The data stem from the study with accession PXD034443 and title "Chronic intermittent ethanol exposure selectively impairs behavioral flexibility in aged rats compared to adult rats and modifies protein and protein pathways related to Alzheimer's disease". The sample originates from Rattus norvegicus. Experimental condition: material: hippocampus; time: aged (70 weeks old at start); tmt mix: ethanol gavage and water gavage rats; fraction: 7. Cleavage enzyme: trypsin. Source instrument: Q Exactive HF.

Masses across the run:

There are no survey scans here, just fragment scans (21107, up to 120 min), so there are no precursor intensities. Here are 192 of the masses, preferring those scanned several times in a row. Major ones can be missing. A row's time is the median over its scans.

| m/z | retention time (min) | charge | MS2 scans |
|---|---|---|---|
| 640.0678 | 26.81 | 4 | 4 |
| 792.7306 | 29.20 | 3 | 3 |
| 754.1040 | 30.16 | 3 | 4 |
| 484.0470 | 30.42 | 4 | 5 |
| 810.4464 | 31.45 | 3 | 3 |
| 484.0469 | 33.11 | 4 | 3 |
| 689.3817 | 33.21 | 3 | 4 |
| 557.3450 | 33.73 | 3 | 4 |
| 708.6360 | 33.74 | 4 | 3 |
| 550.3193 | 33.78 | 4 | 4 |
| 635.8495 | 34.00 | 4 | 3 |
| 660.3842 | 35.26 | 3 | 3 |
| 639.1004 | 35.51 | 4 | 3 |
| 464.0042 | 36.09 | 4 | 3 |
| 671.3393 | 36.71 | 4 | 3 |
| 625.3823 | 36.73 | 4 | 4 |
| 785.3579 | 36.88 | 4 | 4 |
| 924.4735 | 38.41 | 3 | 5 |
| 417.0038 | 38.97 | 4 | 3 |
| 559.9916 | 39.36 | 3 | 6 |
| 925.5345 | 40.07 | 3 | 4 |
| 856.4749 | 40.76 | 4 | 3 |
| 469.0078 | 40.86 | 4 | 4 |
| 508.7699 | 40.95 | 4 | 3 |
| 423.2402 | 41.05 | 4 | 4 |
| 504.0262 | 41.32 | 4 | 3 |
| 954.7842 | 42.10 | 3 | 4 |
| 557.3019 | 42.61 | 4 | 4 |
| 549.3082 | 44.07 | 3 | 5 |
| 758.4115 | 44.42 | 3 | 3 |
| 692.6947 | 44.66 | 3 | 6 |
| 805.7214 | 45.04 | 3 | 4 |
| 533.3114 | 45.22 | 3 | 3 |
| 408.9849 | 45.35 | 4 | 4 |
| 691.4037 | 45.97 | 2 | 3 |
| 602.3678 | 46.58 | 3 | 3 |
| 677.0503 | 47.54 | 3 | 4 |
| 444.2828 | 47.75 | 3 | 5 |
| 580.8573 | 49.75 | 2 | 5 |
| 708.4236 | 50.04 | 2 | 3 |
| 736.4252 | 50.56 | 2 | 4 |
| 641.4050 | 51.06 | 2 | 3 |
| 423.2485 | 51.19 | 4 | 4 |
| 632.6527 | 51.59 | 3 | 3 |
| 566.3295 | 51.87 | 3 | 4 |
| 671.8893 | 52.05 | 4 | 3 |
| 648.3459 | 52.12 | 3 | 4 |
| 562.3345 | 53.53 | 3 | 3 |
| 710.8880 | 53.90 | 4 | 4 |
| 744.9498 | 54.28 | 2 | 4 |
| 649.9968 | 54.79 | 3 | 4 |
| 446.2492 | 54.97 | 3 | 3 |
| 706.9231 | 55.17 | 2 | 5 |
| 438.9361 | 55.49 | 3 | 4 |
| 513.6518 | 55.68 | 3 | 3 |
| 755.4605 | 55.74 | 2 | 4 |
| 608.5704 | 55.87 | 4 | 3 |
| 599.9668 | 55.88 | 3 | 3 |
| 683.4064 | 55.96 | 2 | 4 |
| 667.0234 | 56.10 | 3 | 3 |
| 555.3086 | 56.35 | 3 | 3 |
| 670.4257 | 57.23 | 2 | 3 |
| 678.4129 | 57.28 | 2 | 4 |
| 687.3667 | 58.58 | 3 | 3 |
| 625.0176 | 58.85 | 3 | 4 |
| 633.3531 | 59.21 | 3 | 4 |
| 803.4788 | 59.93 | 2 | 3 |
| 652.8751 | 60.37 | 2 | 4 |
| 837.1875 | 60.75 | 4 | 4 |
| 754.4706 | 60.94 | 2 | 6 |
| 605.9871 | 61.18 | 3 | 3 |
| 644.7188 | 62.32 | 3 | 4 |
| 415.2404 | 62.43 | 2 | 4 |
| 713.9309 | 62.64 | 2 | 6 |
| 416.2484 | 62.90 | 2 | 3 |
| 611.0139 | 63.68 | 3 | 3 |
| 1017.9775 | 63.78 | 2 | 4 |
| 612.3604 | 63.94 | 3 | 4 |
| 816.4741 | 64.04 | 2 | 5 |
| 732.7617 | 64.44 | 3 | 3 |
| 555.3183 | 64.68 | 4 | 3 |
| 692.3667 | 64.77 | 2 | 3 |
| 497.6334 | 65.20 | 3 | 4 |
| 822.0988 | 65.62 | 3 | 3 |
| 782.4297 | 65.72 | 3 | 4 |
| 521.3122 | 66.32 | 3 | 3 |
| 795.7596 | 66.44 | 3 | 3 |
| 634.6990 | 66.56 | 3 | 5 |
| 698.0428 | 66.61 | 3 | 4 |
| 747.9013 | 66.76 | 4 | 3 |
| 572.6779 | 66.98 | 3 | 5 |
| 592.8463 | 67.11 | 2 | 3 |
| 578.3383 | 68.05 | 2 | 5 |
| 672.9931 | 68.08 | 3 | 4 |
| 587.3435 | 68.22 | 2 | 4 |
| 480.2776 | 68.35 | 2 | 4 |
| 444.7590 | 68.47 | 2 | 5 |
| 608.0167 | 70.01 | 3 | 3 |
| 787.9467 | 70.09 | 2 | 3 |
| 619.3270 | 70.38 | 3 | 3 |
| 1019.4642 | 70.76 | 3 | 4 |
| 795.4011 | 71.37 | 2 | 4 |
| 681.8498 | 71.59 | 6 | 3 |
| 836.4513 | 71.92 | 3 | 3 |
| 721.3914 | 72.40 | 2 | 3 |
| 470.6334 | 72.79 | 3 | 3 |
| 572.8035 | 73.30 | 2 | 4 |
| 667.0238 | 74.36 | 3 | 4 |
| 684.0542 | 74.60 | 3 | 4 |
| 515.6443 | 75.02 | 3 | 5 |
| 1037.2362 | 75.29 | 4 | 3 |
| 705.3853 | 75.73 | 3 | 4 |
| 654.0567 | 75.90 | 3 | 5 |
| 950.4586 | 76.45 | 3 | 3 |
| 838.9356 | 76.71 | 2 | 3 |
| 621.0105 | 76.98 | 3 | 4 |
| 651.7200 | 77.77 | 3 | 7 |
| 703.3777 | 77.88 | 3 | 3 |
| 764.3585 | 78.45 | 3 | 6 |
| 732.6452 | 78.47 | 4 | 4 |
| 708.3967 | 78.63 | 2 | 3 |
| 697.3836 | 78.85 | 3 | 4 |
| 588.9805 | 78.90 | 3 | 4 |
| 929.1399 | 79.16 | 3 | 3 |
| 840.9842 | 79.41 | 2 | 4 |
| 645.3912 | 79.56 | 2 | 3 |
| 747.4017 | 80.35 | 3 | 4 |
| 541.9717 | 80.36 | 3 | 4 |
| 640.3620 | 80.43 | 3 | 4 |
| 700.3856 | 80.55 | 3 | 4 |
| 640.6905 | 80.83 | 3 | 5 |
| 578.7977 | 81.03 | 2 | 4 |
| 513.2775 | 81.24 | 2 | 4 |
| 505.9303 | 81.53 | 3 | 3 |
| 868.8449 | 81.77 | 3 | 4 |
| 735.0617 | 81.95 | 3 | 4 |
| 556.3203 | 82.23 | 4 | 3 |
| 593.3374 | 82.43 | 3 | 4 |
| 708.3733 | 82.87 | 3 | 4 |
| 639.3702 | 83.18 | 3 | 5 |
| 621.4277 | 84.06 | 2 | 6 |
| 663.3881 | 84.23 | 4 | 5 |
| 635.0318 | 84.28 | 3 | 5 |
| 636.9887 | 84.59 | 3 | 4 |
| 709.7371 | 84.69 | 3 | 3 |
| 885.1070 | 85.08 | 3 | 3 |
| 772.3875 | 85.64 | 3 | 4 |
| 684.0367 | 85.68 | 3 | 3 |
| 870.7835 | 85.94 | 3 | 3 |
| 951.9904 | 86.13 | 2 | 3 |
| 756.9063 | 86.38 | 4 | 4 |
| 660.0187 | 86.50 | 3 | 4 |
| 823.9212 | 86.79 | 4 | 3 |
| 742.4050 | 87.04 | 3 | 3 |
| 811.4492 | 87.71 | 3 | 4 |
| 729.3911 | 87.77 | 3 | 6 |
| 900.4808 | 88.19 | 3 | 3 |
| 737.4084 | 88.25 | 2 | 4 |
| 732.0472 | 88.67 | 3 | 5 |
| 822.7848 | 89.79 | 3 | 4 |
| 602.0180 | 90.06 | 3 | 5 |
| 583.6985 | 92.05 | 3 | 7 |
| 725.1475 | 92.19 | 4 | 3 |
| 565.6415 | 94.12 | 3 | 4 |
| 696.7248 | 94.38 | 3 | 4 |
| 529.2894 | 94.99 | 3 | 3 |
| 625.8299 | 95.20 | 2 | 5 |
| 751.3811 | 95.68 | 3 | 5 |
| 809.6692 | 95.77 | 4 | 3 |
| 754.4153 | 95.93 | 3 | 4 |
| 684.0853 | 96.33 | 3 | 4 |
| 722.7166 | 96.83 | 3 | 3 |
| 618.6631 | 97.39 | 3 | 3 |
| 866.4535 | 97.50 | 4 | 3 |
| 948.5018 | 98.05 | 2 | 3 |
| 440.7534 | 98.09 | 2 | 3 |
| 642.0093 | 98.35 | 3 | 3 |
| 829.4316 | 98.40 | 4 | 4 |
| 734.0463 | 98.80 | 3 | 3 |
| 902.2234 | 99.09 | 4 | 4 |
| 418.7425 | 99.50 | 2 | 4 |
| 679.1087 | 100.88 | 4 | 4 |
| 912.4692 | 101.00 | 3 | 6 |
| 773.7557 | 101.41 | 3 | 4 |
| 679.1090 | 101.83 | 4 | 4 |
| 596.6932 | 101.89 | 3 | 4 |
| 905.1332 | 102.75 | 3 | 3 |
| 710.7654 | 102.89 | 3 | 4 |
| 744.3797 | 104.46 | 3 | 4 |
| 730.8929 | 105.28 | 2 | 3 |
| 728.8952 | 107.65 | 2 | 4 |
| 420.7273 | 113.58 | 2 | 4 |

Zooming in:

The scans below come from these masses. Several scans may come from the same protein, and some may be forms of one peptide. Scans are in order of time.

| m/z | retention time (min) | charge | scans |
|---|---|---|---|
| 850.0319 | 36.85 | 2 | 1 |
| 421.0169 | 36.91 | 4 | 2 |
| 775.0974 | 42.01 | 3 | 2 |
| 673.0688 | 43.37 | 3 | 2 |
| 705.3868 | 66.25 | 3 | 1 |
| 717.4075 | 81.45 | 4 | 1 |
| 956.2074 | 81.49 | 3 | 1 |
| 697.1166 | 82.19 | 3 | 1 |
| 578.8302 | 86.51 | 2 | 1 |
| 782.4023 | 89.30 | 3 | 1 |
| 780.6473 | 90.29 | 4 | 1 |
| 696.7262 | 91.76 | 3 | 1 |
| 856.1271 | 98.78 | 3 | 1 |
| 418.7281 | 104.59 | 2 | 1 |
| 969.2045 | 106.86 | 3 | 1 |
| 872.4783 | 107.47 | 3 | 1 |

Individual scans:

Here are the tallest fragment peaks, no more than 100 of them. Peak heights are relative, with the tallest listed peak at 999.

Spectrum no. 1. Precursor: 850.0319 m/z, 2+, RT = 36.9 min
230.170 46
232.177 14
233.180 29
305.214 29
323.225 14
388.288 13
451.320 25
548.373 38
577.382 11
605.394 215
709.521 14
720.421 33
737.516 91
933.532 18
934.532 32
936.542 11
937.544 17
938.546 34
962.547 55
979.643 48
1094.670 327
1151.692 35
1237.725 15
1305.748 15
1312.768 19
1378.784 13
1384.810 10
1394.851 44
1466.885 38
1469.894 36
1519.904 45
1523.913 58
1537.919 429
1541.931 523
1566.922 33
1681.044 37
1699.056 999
Proposed peptide: (tmtpro)-K(tmtpro)LEDGPK(tmtpro)
Confidence: 99%
Source protein: Elongation factor 1-alpha 1 (Eef1a1, P62630)
Marked peaks: 305.21 whole tag, 451.32 y1, 548.37 y2, 605.39 y3, 709.52 a1, 720.42 y4, 737.52 b1, 962.55 y6, 979.64 b3, 1094.67 b4, 1151.69 b5, 1699.06 parent

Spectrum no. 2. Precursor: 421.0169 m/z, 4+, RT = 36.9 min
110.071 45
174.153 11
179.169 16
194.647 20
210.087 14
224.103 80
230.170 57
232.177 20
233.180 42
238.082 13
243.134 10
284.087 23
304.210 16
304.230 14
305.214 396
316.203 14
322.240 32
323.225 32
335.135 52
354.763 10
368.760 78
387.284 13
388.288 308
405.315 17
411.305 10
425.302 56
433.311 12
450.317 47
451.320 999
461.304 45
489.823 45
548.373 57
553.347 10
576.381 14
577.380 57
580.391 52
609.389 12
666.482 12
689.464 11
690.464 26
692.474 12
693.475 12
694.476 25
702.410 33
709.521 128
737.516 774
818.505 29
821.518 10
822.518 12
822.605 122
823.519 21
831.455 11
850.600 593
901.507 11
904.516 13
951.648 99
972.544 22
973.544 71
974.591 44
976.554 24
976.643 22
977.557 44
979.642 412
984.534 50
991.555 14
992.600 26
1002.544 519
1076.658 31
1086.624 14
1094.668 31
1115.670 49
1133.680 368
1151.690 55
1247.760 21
Against scan 1, this peptide measures about 18.01 Da lighter. Shared peaks include scan 1's b1, b3, y1 and y2. Shifted by that mass: that scan's b4 to 1076.66, b5 to 1133.68, y4 to 702.41.
Proposed peptide: (tmtpro)-K(tmtpro)LED(-h2o)GPK(tmtpro)
Confidence: 85%
Source protein: Elongation factor 1-alpha 1 (Eef1a1, P62630)
Marked peaks: 243.13 internal LE, 284.09 internal ED(-h2o)G, 305.21 whole tag, 433.31 y1-H2O, 451.32 y1, 548.37 y2, 702.41 y4, 709.52 a1, 737.52 b1, 822.61 a2, 831.46 y5, 850.60 b2, 951.65 a3, 979.64 b3, 1076.66 b4, 1115.67 b5-H2O, 1133.68 b5

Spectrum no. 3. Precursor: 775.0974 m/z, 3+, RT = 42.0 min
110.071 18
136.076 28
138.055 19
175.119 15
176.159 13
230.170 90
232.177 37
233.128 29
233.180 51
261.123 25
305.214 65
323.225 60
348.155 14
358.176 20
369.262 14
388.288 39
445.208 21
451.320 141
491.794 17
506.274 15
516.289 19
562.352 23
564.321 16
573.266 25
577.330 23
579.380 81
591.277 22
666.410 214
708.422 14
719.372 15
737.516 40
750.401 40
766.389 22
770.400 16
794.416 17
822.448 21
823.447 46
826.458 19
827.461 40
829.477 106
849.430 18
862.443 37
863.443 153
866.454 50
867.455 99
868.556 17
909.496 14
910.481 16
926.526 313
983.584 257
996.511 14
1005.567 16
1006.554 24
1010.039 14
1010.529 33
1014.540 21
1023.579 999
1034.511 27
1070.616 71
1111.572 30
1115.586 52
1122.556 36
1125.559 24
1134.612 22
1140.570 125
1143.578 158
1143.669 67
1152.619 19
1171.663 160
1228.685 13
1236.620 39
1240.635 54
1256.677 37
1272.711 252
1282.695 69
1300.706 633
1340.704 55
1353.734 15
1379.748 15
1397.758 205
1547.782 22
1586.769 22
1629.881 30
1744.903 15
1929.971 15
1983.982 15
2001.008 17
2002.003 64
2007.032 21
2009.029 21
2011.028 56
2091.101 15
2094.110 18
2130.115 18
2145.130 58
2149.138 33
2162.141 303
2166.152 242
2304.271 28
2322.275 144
Proposed peptide: (tmtpro)-K(tmtpro)MDSTEPPYSQK(tmtpro)
Confidence: 99%
Source protein: Elongation factor 1-alpha 1 (Eef1a1, P62630)
Marked peaks: 136.08 imm(Y), 233.13 internal PY-CO, 261.12 internal PY, 305.21 whole tag, 348.16 internal PYS, 358.18 internal PPY, 369.26 b1²⁺, 445.21 internal PPYS, 451.32 y1, 562.35 y2-NH3, 573.27 internal PPYSQ, 577.33 b5-H2O²⁺, 579.38 y2, 666.41 y3, 737.52 b1, 829.48 y4, 868.56 b2, 909.50 y5-NH3, 926.53 y5, 983.58 b3, 1005.57 y6-H2O, 1006.55 y6-NH3, 1023.58 y6, 1070.62 b4, 1134.61 y7-H2O, 1143.67 a5, 1152.62 y7, 1171.66 b5, 1272.71 a6, 1282.70 b6-H2O, 1300.71 b6, 1340.70 y9, 1379.75 b7-H2O, 1397.76 b7, 1586.77 y11, 1744.90 b10

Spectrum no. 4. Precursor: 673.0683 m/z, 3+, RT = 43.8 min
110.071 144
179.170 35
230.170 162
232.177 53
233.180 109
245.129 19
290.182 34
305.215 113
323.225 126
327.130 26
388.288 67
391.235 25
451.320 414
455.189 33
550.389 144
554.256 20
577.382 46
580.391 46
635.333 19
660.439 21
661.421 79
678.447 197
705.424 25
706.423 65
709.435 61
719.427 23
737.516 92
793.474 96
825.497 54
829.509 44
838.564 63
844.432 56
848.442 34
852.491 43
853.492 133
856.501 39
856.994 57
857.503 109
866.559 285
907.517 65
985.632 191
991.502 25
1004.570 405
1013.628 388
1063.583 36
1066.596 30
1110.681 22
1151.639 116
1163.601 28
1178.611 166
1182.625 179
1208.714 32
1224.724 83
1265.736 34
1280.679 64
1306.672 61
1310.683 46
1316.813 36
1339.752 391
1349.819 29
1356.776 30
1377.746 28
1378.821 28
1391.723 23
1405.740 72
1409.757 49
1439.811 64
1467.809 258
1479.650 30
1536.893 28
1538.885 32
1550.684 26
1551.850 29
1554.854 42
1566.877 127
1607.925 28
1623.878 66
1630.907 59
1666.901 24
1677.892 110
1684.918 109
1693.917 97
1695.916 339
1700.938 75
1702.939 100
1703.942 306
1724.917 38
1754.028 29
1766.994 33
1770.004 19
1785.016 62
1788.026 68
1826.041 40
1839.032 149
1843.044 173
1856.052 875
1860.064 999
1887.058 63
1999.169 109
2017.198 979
Proposed peptide: (tmtpro)-K(tmtpro)EFPNDQVK(tmtpro)
Confidence: 99%
Source protein: F-box protein 44 (Fbxo44, D4A6R1)
Marked peaks: 305.22 whole tag, 327.13 internal PND, 451.32 y1, 455.19 internal PNDQ, 550.39 y2, 554.26 internal PNDQV, 660.44 y3-H2O, 661.42 y3-NH3, 678.45 y3, 737.52 b1, 793.47 y4, 838.56 a2, 866.56 b2, 907.52 y5, 985.63 a3, 1004.57 y6, 1013.63 b3, 1110.68 b4, 1151.64 y7, 1224.72 b5, 1280.68 y8, 1339.75 b6, 1439.81 a7, 1467.81 b7, 1538.89 a8, 1566.88 b8, 2017.20 parent

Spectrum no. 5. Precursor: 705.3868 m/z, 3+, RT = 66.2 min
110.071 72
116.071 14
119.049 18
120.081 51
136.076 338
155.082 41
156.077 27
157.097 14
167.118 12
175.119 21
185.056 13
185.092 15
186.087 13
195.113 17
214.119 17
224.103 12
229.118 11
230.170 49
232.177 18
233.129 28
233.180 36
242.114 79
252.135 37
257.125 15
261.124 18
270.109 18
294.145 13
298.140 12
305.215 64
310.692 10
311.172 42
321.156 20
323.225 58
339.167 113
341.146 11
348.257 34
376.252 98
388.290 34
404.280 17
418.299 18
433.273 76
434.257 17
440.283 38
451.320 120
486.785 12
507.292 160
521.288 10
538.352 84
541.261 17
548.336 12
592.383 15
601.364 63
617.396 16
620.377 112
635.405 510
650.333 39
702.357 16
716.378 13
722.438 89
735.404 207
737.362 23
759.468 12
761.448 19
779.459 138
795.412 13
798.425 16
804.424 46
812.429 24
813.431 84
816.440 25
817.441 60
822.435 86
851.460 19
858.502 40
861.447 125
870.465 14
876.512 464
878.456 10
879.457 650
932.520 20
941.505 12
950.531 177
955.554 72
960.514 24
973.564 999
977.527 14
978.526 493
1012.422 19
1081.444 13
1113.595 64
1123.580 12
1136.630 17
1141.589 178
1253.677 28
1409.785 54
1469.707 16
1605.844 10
Proposed peptide: (tmtpro)-AMLDSGVYPPGSPSK(tmtpro)
Confidence: 99%
Source protein: SNARE-associated protein Snapin (Snapin, P60192)
Marked peaks: 136.08 imm(Y), 155.08 internal PG, 157.10 internal GV, 167.12 internal PP-CO, 185.09 internal SP, 195.11 internal PP, 224.10 internal PGS-H2O, 229.12 internal LD, 233.13 internal YP-CO, 242.11 internal PGS, 252.14 internal PPG, 261.12 internal YP, 305.22 whole tag, 339.17 internal PPGS, 348.26 a1, 376.25 b1, 451.32 y1, 507.29 b2, 538.35 y2, 592.38 a3, 617.40 y3-H2O, 620.38 b3, 635.41 y3, 722.44 y4, 735.40 b4, 761.45 y5-H2O, 779.46 y5, 822.44 b5, 851.46 a6, 858.50 y6-H2O, 861.45 b6-H2O, 876.51 y6, 879.46 b6, 950.53 a7, 955.55 y7-H2O, 960.51 b7-H2O, 973.56 y7, 978.53 b7, 1113.60 a8, 1123.58 b8-H2O, 1136.63 y8, 1141.59 b8

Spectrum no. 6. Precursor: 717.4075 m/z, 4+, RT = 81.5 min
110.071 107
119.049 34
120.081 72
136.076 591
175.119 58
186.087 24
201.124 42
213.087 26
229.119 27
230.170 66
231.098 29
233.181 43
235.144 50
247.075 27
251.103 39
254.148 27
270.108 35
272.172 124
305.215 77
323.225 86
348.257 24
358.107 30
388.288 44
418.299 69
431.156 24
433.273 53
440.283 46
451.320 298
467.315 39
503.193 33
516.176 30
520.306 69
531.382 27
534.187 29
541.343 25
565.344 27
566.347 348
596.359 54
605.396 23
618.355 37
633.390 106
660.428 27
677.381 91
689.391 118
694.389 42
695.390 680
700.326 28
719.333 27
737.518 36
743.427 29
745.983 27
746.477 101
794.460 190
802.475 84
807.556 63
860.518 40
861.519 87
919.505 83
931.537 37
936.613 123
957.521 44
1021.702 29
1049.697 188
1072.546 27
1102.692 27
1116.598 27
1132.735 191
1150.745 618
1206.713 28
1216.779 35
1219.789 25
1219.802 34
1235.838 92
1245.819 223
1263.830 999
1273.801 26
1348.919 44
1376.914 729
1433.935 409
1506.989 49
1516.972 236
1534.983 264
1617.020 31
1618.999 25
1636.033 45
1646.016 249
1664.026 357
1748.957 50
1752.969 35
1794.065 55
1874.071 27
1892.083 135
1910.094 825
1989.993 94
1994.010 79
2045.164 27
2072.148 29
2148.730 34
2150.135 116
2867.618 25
Proposed peptide: (tmtpro)-K(tmtpro)AQLTLLGTEMDYVEDK(tmtpro)
Confidence: 99%
Source protein: Iron-sulfur cluster assembly 1 homolog, mitochondrial (Isca1, Q80W96)
Marked peaks: 136.08 imm(Y), 201.12 internal VE-CO, 213.09 internal TE-H2O, 229.12 internal VE, 231.10 internal TE, 247.08 internal MD, 305.22 whole tag, 451.32 y1, 566.35 y2, 677.38 y3-H2O, 695.39 y3, 737.52 b1, 794.46 y4, 936.61 b3, 957.52 y5, 1021.70 a4, 1049.70 b4, 1072.55 y6, 1132.74 b5-H2O, 1150.75 b5, 1235.84 a6, 1245.82 b6-H2O, 1263.83 b6, 1348.92 a7, 1376.91 b7, 1433.94 b8, 1506.99 a9, 1516.97 b9-H2O, 1534.98 b9, 1636.03 a10, 1646.02 b10-H2O, 1664.03 b10, 1892.08 b12-H2O, 1910.09 b12

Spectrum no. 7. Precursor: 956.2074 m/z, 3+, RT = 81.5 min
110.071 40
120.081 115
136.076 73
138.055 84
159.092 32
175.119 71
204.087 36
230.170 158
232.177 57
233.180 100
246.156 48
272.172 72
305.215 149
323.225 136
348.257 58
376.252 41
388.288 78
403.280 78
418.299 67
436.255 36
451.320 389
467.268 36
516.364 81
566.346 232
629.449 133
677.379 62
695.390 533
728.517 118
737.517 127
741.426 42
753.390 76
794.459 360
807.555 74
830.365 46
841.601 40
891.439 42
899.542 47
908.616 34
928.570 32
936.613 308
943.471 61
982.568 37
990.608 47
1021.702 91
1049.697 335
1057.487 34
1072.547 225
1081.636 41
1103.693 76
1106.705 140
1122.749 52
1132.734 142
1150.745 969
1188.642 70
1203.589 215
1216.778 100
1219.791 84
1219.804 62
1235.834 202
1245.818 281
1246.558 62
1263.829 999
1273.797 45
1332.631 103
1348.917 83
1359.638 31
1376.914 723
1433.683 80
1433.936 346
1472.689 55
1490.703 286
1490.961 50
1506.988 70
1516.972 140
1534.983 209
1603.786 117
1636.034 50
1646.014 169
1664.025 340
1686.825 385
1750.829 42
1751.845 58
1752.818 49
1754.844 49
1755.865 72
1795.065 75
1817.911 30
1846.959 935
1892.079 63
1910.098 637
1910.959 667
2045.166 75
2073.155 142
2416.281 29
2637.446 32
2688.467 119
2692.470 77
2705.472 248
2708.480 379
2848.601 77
The same neutral mass as scan 6, at another charge and at about the same time. The peaks in common include that scan's b9, b10, b12, y1, y2, y3, y4 and y6.
Proposed peptide: (tmtpro)-K(tmtpro)AQLTLLGTEMDYVEDK(tmtpro)
Confidence: 99%
Source protein: Iron-sulfur cluster assembly 1 homolog, mitochondrial (Isca1, Q80W96)
Marked peaks: 136.08 imm(Y), 305.22 whole tag, 451.32 y1, 566.35 y2, 677.38 y3-H2O, 695.39 y3, 737.52 b1, 794.46 y4, 908.62 a3, 936.61 b3, 1021.70 a4, 1049.70 b4, 1072.55 y6, 1122.75 a5, 1132.73 b5-H2O, 1150.75 b5, 1203.59 y7, 1235.83 a6, 1245.82 b6-H2O, 1263.83 b6, 1332.63 y8, 1348.92 a7, 1376.91 b7, 1433.68 y9, 1433.94 b8, 1472.69 y10-H2O, 1490.70 y10, 1506.99 a9, 1516.97 b9-H2O, 1534.98 b9, 1603.79 y11, 1636.03 a10, 1646.01 b10-H2O, 1664.03 b10, 1795.07 b11, 1817.91 y13, 1892.08 b12-H2O, 1910.10 b12, 2045.17 a13, 2073.16 b13, 2416.28 b16

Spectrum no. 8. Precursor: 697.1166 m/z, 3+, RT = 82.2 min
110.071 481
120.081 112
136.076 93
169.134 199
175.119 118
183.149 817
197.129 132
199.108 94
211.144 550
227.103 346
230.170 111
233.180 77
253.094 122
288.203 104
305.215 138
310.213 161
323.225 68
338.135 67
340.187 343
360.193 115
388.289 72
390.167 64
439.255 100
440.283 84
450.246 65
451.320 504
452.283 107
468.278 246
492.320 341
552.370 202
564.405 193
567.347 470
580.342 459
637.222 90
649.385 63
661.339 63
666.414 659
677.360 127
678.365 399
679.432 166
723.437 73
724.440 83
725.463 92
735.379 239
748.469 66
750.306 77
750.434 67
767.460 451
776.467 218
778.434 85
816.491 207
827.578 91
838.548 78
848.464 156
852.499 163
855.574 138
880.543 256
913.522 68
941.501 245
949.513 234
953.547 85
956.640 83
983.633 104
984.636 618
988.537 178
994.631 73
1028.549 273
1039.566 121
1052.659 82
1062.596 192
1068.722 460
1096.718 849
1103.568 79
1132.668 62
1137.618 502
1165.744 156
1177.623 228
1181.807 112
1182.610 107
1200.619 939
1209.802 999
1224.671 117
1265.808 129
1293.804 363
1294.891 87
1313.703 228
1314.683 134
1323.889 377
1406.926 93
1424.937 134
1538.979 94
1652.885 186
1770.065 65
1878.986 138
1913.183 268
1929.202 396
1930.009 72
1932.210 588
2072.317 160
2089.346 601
Proposed peptide: (tmtpro)-RLPALQILLTNTK(tmtpro)
Confidence: 99%
Source protein: Mevalonate kinase (Mvk, P17256)
Marked peaks: 305.22 whole tag, 451.32 y1, 492.32 b6²⁺, 552.37 y2, 649.39 y3-NH3, 666.41 y3, 725.46 b4-NH3, 750.43 y4-NH3, 767.46 y4, 827.58 a5, 838.55 b5-NH3, 855.57 b5, 880.54 y5, 983.63 b6, 1068.72 a7, 1096.72 b7, 1181.81 a8, 1209.80 b8, 2089.35 parent
Probable second peptide in the scan: (tmtpro)-FQPVHDLTIGVEFGAR, charge 3, m/z 697.38; its peaks: 175.12 y1, 450.25 y4, 580.34 b2, 735.38 y7, 776.47 b4, 848.46 y8, 913.52 b5, 949.51 y9, 1028.55 b6, 1062.60 y10, 1177.62 y11, 1314.68 y12

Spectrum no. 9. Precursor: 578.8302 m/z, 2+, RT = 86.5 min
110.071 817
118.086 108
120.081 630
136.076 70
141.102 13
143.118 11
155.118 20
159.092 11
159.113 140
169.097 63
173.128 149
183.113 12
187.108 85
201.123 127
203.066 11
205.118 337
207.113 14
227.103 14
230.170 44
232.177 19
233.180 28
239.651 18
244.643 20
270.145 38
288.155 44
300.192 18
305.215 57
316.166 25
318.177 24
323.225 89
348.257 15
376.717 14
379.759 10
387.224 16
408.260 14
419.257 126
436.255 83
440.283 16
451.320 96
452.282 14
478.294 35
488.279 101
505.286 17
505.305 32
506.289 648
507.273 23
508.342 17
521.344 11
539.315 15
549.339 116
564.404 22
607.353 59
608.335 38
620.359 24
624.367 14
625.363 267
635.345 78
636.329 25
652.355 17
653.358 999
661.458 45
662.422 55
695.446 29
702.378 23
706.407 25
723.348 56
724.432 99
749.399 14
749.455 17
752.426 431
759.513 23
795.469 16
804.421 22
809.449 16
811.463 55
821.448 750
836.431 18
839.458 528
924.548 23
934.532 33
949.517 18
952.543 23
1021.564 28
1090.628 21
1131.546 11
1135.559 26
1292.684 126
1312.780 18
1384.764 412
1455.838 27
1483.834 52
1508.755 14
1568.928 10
Proposed peptide: (tmtpro)-NSFVSLSV
Confidence: 99%
Source protein: cAMP-dependent protein kinase type I-alpha regulatory subunit (Prkar1a, P09456)
Marked peaks: 118.09 y1, 120.08 imm(F), 173.13 internal SL-CO, 183.11 internal SL-H2O, 187.11 y2-H2O, 201.12 internal SL, 205.12 y2, 270.15 internal SLS-H2O, 288.16 internal SLS, 300.19 y3-H2O, 305.22 whole tag, 387.22 y4-H2O, 419.26 b1, 478.29 a2, 488.28 b2-H2O, 506.29 b2, 625.36 a3, 635.35 b3-H2O, 636.33 b3-NH3, 653.36 b3, 724.43 a4, 752.43 b4, 811.46 a5, 821.45 b5-H2O, 839.46 b5, 924.55 a6, 934.53 b6-H2O, 952.54 b6, 1021.56 b7-H2O

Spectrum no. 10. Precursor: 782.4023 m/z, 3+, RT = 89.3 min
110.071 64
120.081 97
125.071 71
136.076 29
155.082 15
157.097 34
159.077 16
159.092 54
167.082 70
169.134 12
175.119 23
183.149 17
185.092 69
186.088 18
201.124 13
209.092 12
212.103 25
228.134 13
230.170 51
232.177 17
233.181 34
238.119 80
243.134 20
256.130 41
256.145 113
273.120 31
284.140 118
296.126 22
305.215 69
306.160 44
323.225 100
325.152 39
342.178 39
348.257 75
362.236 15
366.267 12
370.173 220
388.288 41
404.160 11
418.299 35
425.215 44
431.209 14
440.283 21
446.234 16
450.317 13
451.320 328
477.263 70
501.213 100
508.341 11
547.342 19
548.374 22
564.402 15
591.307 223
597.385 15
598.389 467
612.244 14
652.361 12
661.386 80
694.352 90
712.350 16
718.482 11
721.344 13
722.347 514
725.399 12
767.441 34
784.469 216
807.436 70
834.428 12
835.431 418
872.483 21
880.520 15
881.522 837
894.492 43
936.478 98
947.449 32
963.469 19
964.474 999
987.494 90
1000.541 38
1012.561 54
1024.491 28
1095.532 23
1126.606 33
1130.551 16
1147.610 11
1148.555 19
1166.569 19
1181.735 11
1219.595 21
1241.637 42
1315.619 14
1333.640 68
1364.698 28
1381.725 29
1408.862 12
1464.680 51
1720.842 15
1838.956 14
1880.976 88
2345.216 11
Proposed peptide: (tmtpro)-GDNMLEPSANMPWFK(tmtpro)
Confidence: 99%
Source protein: Elongation factor 1-alpha 1 (Eef1a1, P62630)
Marked peaks: 120.08 imm(F), 157.10 internal PS-CO, 159.08 internal SA, 159.09 imm(W), 167.08 internal PS-H2O, 185.09 internal PS, 186.09 internal AN, 238.12 internal PSA-H2O, 243.13 internal LE, 256.13 internal PSA, 256.15 internal PW-CO, 273.12 internal SAN, 284.14 internal PW, 305.22 whole tag, 362.24 b1, 370.17 internal PSAN, 404.16 internal SANM, 431.21 internal PWF, 451.32 y1, 477.26 b2, 501.21 internal PSANM, 591.31 b3, 598.39 y2, 694.35 a4, 722.35 b4, 767.44 y3-NH3, 784.47 y3, 807.44 a5, 835.43 b5, 881.52 y4, 936.48 a6, 947.45 b6-NH3, 964.47 b6, 1012.56 y5, 1126.61 y6, 1130.55 b8-H2O, 1148.56 b8, 1219.60 b9, 1315.62 b10-H2O, 1333.64 b10, 1364.70 y9-NH3, 1381.73 y9, 1464.68 b11

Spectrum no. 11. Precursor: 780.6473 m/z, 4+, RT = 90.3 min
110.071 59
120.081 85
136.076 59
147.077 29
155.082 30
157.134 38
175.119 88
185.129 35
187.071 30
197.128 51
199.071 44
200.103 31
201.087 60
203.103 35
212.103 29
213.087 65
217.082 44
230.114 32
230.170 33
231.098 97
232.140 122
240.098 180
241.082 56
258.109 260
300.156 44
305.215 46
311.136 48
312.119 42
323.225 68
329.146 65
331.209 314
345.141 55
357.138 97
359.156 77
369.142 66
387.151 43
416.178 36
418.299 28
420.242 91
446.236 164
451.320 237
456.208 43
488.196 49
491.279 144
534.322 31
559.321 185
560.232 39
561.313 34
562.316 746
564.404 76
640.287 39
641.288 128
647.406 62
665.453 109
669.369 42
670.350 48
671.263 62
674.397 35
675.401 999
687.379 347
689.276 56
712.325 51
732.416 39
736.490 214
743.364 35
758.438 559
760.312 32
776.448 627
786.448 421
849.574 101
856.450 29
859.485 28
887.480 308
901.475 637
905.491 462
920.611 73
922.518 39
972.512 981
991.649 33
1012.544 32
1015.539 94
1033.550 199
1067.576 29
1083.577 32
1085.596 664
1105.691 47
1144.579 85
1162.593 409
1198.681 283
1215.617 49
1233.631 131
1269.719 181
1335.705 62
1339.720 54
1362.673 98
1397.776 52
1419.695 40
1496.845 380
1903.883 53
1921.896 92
Proposed peptide: (tmtpro)-DAALTEQEAEGSSEQALLADVQLDVGR
Confidence: 99%
Source protein: Voltage-dependent R-type calcium channel subunit alpha (Cacna1e, A0ABK0L5J5)
Marked peaks: 157.13 internal AL-CO, 175.12 y1, 185.13 internal AL, 187.07 internal EG, 199.07 internal SE-H2O, 200.10 internal QA, 201.09 internal EA, 203.10 internal TE-CO, 213.09 internal TE-H2O, 217.08 internal SE, 230.11 internal EQ-CO, 231.10 internal TE, 232.14 y2, 240.10 internal EQ-H2O, 258.11 internal EQ, 300.16 internal LAD, 305.22 whole tag, 311.14 internal QEA-H2O, 329.15 internal QEA, 331.21 y3, 345.14 internal SEQ, 359.16 internal TEQ, 369.14 internal EQE-H2O, 387.15 internal EQE, 416.18 internal SEQA, 420.24 b1, 446.24 y4, 488.20 internal TEQE, 491.28 b2, 534.32 a3, 559.32 y5, 562.32 b3, 647.41 a4, 669.37 y6-H2O, 670.35 y6-NH3, 675.40 b4, 687.38 y6, 758.44 b5-H2O, 776.45 b5, 786.45 y7, 887.48 b6-H2O, 901.48 y8, 905.49 b6, 972.51 y9, 1015.54 b7-H2O, 1033.55 b7, 1067.58 y10-H2O, 1085.60 y10, 1144.58 b8-H2O, 1162.59 b8, 1198.68 y11, 1215.62 b9-H2O, 1233.63 b9, 1269.72 y12, 1362.67 b10, 1397.78 y13, 1419.70 b11, 1903.88 b16-H2O, 1921.90 b16

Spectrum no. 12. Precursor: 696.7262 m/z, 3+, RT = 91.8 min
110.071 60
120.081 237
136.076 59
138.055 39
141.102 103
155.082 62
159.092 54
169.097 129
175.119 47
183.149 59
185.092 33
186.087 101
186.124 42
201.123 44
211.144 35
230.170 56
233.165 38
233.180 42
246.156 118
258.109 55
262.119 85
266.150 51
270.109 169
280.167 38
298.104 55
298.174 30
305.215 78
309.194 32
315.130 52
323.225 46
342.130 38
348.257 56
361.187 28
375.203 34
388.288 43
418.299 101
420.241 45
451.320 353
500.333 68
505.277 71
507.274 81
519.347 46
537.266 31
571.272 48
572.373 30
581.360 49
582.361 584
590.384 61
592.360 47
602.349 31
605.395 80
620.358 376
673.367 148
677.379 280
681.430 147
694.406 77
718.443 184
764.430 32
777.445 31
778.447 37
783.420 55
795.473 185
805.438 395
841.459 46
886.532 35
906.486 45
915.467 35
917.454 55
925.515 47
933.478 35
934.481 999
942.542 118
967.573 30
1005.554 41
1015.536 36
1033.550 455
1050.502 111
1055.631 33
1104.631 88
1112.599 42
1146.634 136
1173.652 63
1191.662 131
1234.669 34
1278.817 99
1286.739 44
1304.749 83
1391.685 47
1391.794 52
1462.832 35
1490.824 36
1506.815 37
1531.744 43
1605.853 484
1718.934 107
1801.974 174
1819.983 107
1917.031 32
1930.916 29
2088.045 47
Proposed peptide: (tmtpro)-DSLGQEVLFNVMK(tmtpro)
Confidence: 99%
Source protein: Ecotropic viral integration site 5 (Evi5, A0A8I5ZM01)
Marked peaks: 120.08 imm(F), 186.09 internal GQ, 201.12 internal SL, 258.11 internal QE, 262.12 internal FN, 305.22 whole tag, 315.13 internal GQE, 361.19 internal FNV, 375.20 internal LFN, 420.24 b1, 451.32 y1, 507.27 b2, 582.36 y2, 592.36 a3, 602.35 b3-H2O, 620.36 b3, 677.38 b4, 681.43 y3, 777.45 a5, 778.45 y4-NH3, 795.47 y4, 805.44 b5, 906.49 a6, 917.45 b6-NH3, 925.52 y5-NH3, 934.48 b6, 942.54 y5, 1005.55 a7, 1015.54 b7-H2O, 1033.55 b7, 1055.63 y6, 1146.63 b8, 1506.82 b11

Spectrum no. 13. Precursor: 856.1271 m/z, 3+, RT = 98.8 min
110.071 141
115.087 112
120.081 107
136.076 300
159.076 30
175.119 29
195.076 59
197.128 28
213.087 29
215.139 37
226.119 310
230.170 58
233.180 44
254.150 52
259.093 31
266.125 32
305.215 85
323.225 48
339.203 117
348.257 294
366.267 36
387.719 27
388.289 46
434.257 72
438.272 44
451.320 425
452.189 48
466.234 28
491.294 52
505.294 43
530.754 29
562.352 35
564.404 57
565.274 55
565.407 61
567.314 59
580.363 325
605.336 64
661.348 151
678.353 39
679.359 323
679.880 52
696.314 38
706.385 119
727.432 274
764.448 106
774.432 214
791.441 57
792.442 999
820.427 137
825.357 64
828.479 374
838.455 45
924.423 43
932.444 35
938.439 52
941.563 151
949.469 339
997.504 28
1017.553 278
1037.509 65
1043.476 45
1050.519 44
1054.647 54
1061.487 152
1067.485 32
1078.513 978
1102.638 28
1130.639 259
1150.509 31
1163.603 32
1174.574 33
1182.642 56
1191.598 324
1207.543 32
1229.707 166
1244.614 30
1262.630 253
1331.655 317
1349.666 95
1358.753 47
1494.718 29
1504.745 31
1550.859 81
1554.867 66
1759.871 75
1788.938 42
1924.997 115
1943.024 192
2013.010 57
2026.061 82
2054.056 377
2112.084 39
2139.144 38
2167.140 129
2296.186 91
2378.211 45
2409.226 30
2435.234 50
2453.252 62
Proposed peptide: (tmtpro)-WNTNEEIASYLITFEK(tmtpro)
Confidence: 99%
Source protein: Calmodulin-binding transcription activator 2 (Camta2, A6HG91)
Marked peaks: 120.08 imm(F), 136.08 imm(Y), 159.08 internal AS, 197.13 internal IT-H2O, 215.14 internal IT, 259.09 internal EE, 305.22 whole tag, 451.32 y1, 491.29 b1, 562.35 y2-H2O, 580.36 y2, 605.34 b2, 679.88 y9-NH3²⁺, 706.39 b3, 727.43 y3, 820.43 b4, 828.48 y4, 932.44 b5-NH3, 941.56 y5, 949.47 b5, 1050.52 a6, 1054.65 y6, 1061.49 b6-NH3, 1078.51 b6, 1163.60 a7, 1174.57 b7-NH3, 1191.60 b7, 1244.61 b8-H2O, 1262.63 b8, 1331.66 b9-H2O, 1349.67 b9, 1358.75 y9-NH3, 1494.72 b10-H2O

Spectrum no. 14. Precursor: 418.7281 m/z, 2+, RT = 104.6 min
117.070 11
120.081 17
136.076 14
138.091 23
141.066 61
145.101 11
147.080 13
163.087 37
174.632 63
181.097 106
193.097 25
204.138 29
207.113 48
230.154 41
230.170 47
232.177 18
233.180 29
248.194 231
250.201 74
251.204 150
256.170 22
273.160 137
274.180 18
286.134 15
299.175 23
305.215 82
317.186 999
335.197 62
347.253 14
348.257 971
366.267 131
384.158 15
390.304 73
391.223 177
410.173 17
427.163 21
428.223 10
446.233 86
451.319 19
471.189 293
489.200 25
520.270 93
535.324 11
Proposed peptide: unassigned

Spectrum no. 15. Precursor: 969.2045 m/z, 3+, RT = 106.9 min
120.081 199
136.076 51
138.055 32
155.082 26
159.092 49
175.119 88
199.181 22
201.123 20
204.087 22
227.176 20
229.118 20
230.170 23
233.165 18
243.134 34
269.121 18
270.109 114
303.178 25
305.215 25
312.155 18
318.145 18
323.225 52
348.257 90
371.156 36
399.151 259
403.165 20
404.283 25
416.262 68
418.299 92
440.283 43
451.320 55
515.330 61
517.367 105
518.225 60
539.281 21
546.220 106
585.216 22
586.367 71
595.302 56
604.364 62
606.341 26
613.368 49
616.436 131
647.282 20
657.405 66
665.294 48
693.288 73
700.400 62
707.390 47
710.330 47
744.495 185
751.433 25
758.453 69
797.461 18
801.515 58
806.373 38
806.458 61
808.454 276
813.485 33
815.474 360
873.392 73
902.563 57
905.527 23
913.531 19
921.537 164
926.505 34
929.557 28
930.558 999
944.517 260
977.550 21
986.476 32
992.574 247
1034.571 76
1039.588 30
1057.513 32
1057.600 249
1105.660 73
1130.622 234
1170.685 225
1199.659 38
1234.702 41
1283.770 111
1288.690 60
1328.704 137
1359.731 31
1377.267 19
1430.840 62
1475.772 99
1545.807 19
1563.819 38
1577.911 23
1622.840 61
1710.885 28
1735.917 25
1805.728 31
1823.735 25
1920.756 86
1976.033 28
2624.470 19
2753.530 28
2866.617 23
Proposed peptide: (tmtpro)-IVVQGEPGDEFFIILEGTAAVLQR
Confidence: 99%
Source protein: cAMP-dependent protein kinase type I-alpha regulatory subunit (Prkar1a, P09456)
Marked peaks: 120.08 imm(F), 155.08 internal PG, 175.12 y1, 199.18 internal II-CO, 227.18 internal II, 243.13 internal LE, 270.11 internal PGD, 303.18 y2, 305.22 whole tag, 399.15 internal EPGD, 416.26 y3, 418.30 b1, 515.33 y4, 517.37 b2, 546.22 internal PGDEF, 586.37 y5, 616.44 b3, 657.41 y6, 693.29 internal PGDEFF, 744.50 b4, 758.45 y7, 797.46 y8-H2O, 801.52 b5, 815.47 y8, 902.56 a6, 913.53 b6-NH3, 926.51 y9-H2O, 930.56 b6, 944.52 y9, 1039.59 y10-H2O, 1057.60 y10, 1170.69 y11, 1199.66 b9, 1283.77 y12, 1328.70 b10, 1430.84 y13, 1475.77 b11, 1577.91 y14, 1622.84 b12, 1735.92 b13

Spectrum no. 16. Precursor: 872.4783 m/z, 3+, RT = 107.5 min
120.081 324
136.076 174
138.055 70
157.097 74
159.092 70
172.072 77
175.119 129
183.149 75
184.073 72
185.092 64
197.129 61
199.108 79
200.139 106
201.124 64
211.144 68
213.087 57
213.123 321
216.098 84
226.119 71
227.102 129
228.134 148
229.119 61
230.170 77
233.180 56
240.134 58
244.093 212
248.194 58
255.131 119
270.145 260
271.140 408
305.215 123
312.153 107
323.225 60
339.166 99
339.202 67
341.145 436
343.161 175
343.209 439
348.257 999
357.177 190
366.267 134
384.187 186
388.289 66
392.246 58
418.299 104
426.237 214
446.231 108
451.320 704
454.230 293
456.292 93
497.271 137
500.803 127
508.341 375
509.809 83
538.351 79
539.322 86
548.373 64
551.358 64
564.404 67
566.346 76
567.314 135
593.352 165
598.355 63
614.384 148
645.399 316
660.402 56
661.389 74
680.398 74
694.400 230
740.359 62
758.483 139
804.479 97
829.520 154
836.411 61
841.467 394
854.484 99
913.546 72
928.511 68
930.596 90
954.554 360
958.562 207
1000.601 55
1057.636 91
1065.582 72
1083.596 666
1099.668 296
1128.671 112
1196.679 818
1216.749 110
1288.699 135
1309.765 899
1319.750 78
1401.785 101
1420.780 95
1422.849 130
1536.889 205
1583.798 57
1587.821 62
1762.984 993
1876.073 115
Proposed peptide: (ac)-AVGNINELPENILLELFTHIPAR
Confidence: 99%
Source protein: F-box protein 44 (Fbxo44, D4A6R1)
Marked peaks: 120.08 imm(F), 157.10 internal VG, 172.07 internal GN, 175.12 y1, 183.15 internal LP-CO, 199.11 internal PE-CO, 200.14 internal NI-CO, 211.14 internal LP, 213.12 b2, 216.10 internal NE-CO, 227.10 internal PE, 228.13 internal NI, 244.09 internal NE, 270.15 b3, 271.14 internal VGN, 339.17 internal INE-H2O, 341.15 internal PEN, 343.21 y3, 357.18 internal INE, 384.19 b4, 454.23 internal NELP, 456.29 y4, 497.27 b5, 567.31 internal PENIL, 593.35 y5, 680.40 internal PENILL, 694.40 y6, 740.36 b7, 836.41 b8-NH3, 841.47 y7, 954.55 y8, 1065.58 y9-H2O, 1083.60 y9, 1196.68 y10, 1309.77 y11, 1422.85 y12, 1536.89 y13, 1762.98 y15, 1876.07 y16

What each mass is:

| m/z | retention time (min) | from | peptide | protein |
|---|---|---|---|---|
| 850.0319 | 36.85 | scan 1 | (tmtpro)-K(tmtpro)LEDGPK(tmtpro) | Eef1a1 |
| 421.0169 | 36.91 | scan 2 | (tmtpro)-K(tmtpro)LED(-h2o)GPK(tmtpro) | Eef1a1 |
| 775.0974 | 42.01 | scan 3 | (tmtpro)-K(tmtpro)MDSTEPPYSQK(tmtpro) | Eef1a1 |
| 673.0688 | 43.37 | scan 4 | (tmtpro)-K(tmtpro)EFPNDQVK(tmtpro) | Fbxo44 |
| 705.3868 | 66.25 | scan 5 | (tmtpro)-AMLDSGVYPPGSPSK(tmtpro) | Snapin |
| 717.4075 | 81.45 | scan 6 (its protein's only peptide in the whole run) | (tmtpro)-K(tmtpro)AQLTLLGTEMDYVEDK(tmtpro) | Isca1 (rests on one peptide) |
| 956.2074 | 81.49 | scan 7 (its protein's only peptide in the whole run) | (tmtpro)-K(tmtpro)AQLTLLGTEMDYVEDK(tmtpro) | Isca1 (rests on one peptide) |
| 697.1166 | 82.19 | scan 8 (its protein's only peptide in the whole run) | (tmtpro)-RLPALQILLTNTK(tmtpro) | Mvk (rests on one peptide) |
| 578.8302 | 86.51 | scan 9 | (tmtpro)-NSFVSLSV | Prkar1a |
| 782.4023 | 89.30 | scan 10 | (tmtpro)-GDNMLEPSANMPWFK(tmtpro) | Eef1a1 |
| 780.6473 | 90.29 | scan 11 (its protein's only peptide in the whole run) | (tmtpro)-DAALTEQEAEGSSEQALLADVQLDVGR | Cacna1e (rests on one peptide) |
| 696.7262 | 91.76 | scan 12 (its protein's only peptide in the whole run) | (tmtpro)-DSLGQEVLFNVMK(tmtpro) | Evi5 (rests on one peptide) |
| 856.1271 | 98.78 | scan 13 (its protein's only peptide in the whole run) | (tmtpro)-WNTNEEIASYLITFEK(tmtpro) | Camta2 (rests on one peptide) |
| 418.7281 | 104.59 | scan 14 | unknown | - |
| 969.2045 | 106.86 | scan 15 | (tmtpro)-IVVQGEPGDEFFIILEGTAAVLQR | Prkar1a |
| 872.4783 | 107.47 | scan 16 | (ac)-AVGNINELPENILLELFTHIPAR | Fbxo44 |

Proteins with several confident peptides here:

- Scans 1, 2, 3 and 10: 3 peptides of Elongation factor 1-alpha 1 (Eef1a1, P62630). These scans cover residues 154-165, 198-212 and 386-392 of its 462 residues.
- Scans 4 and 16: 2 peptides of F-box protein 44 (Fbxo44, D4A6R1). These scans cover residues 92-114 and 205-213 of its 345 residues.
- Scans 9 and 15: 2 peptides of cAMP-dependent protein kinase type I-alpha regulatory subunit (Prkar1a, P09456). These scans cover residues 282-305 and 374-381 of its 381 residues.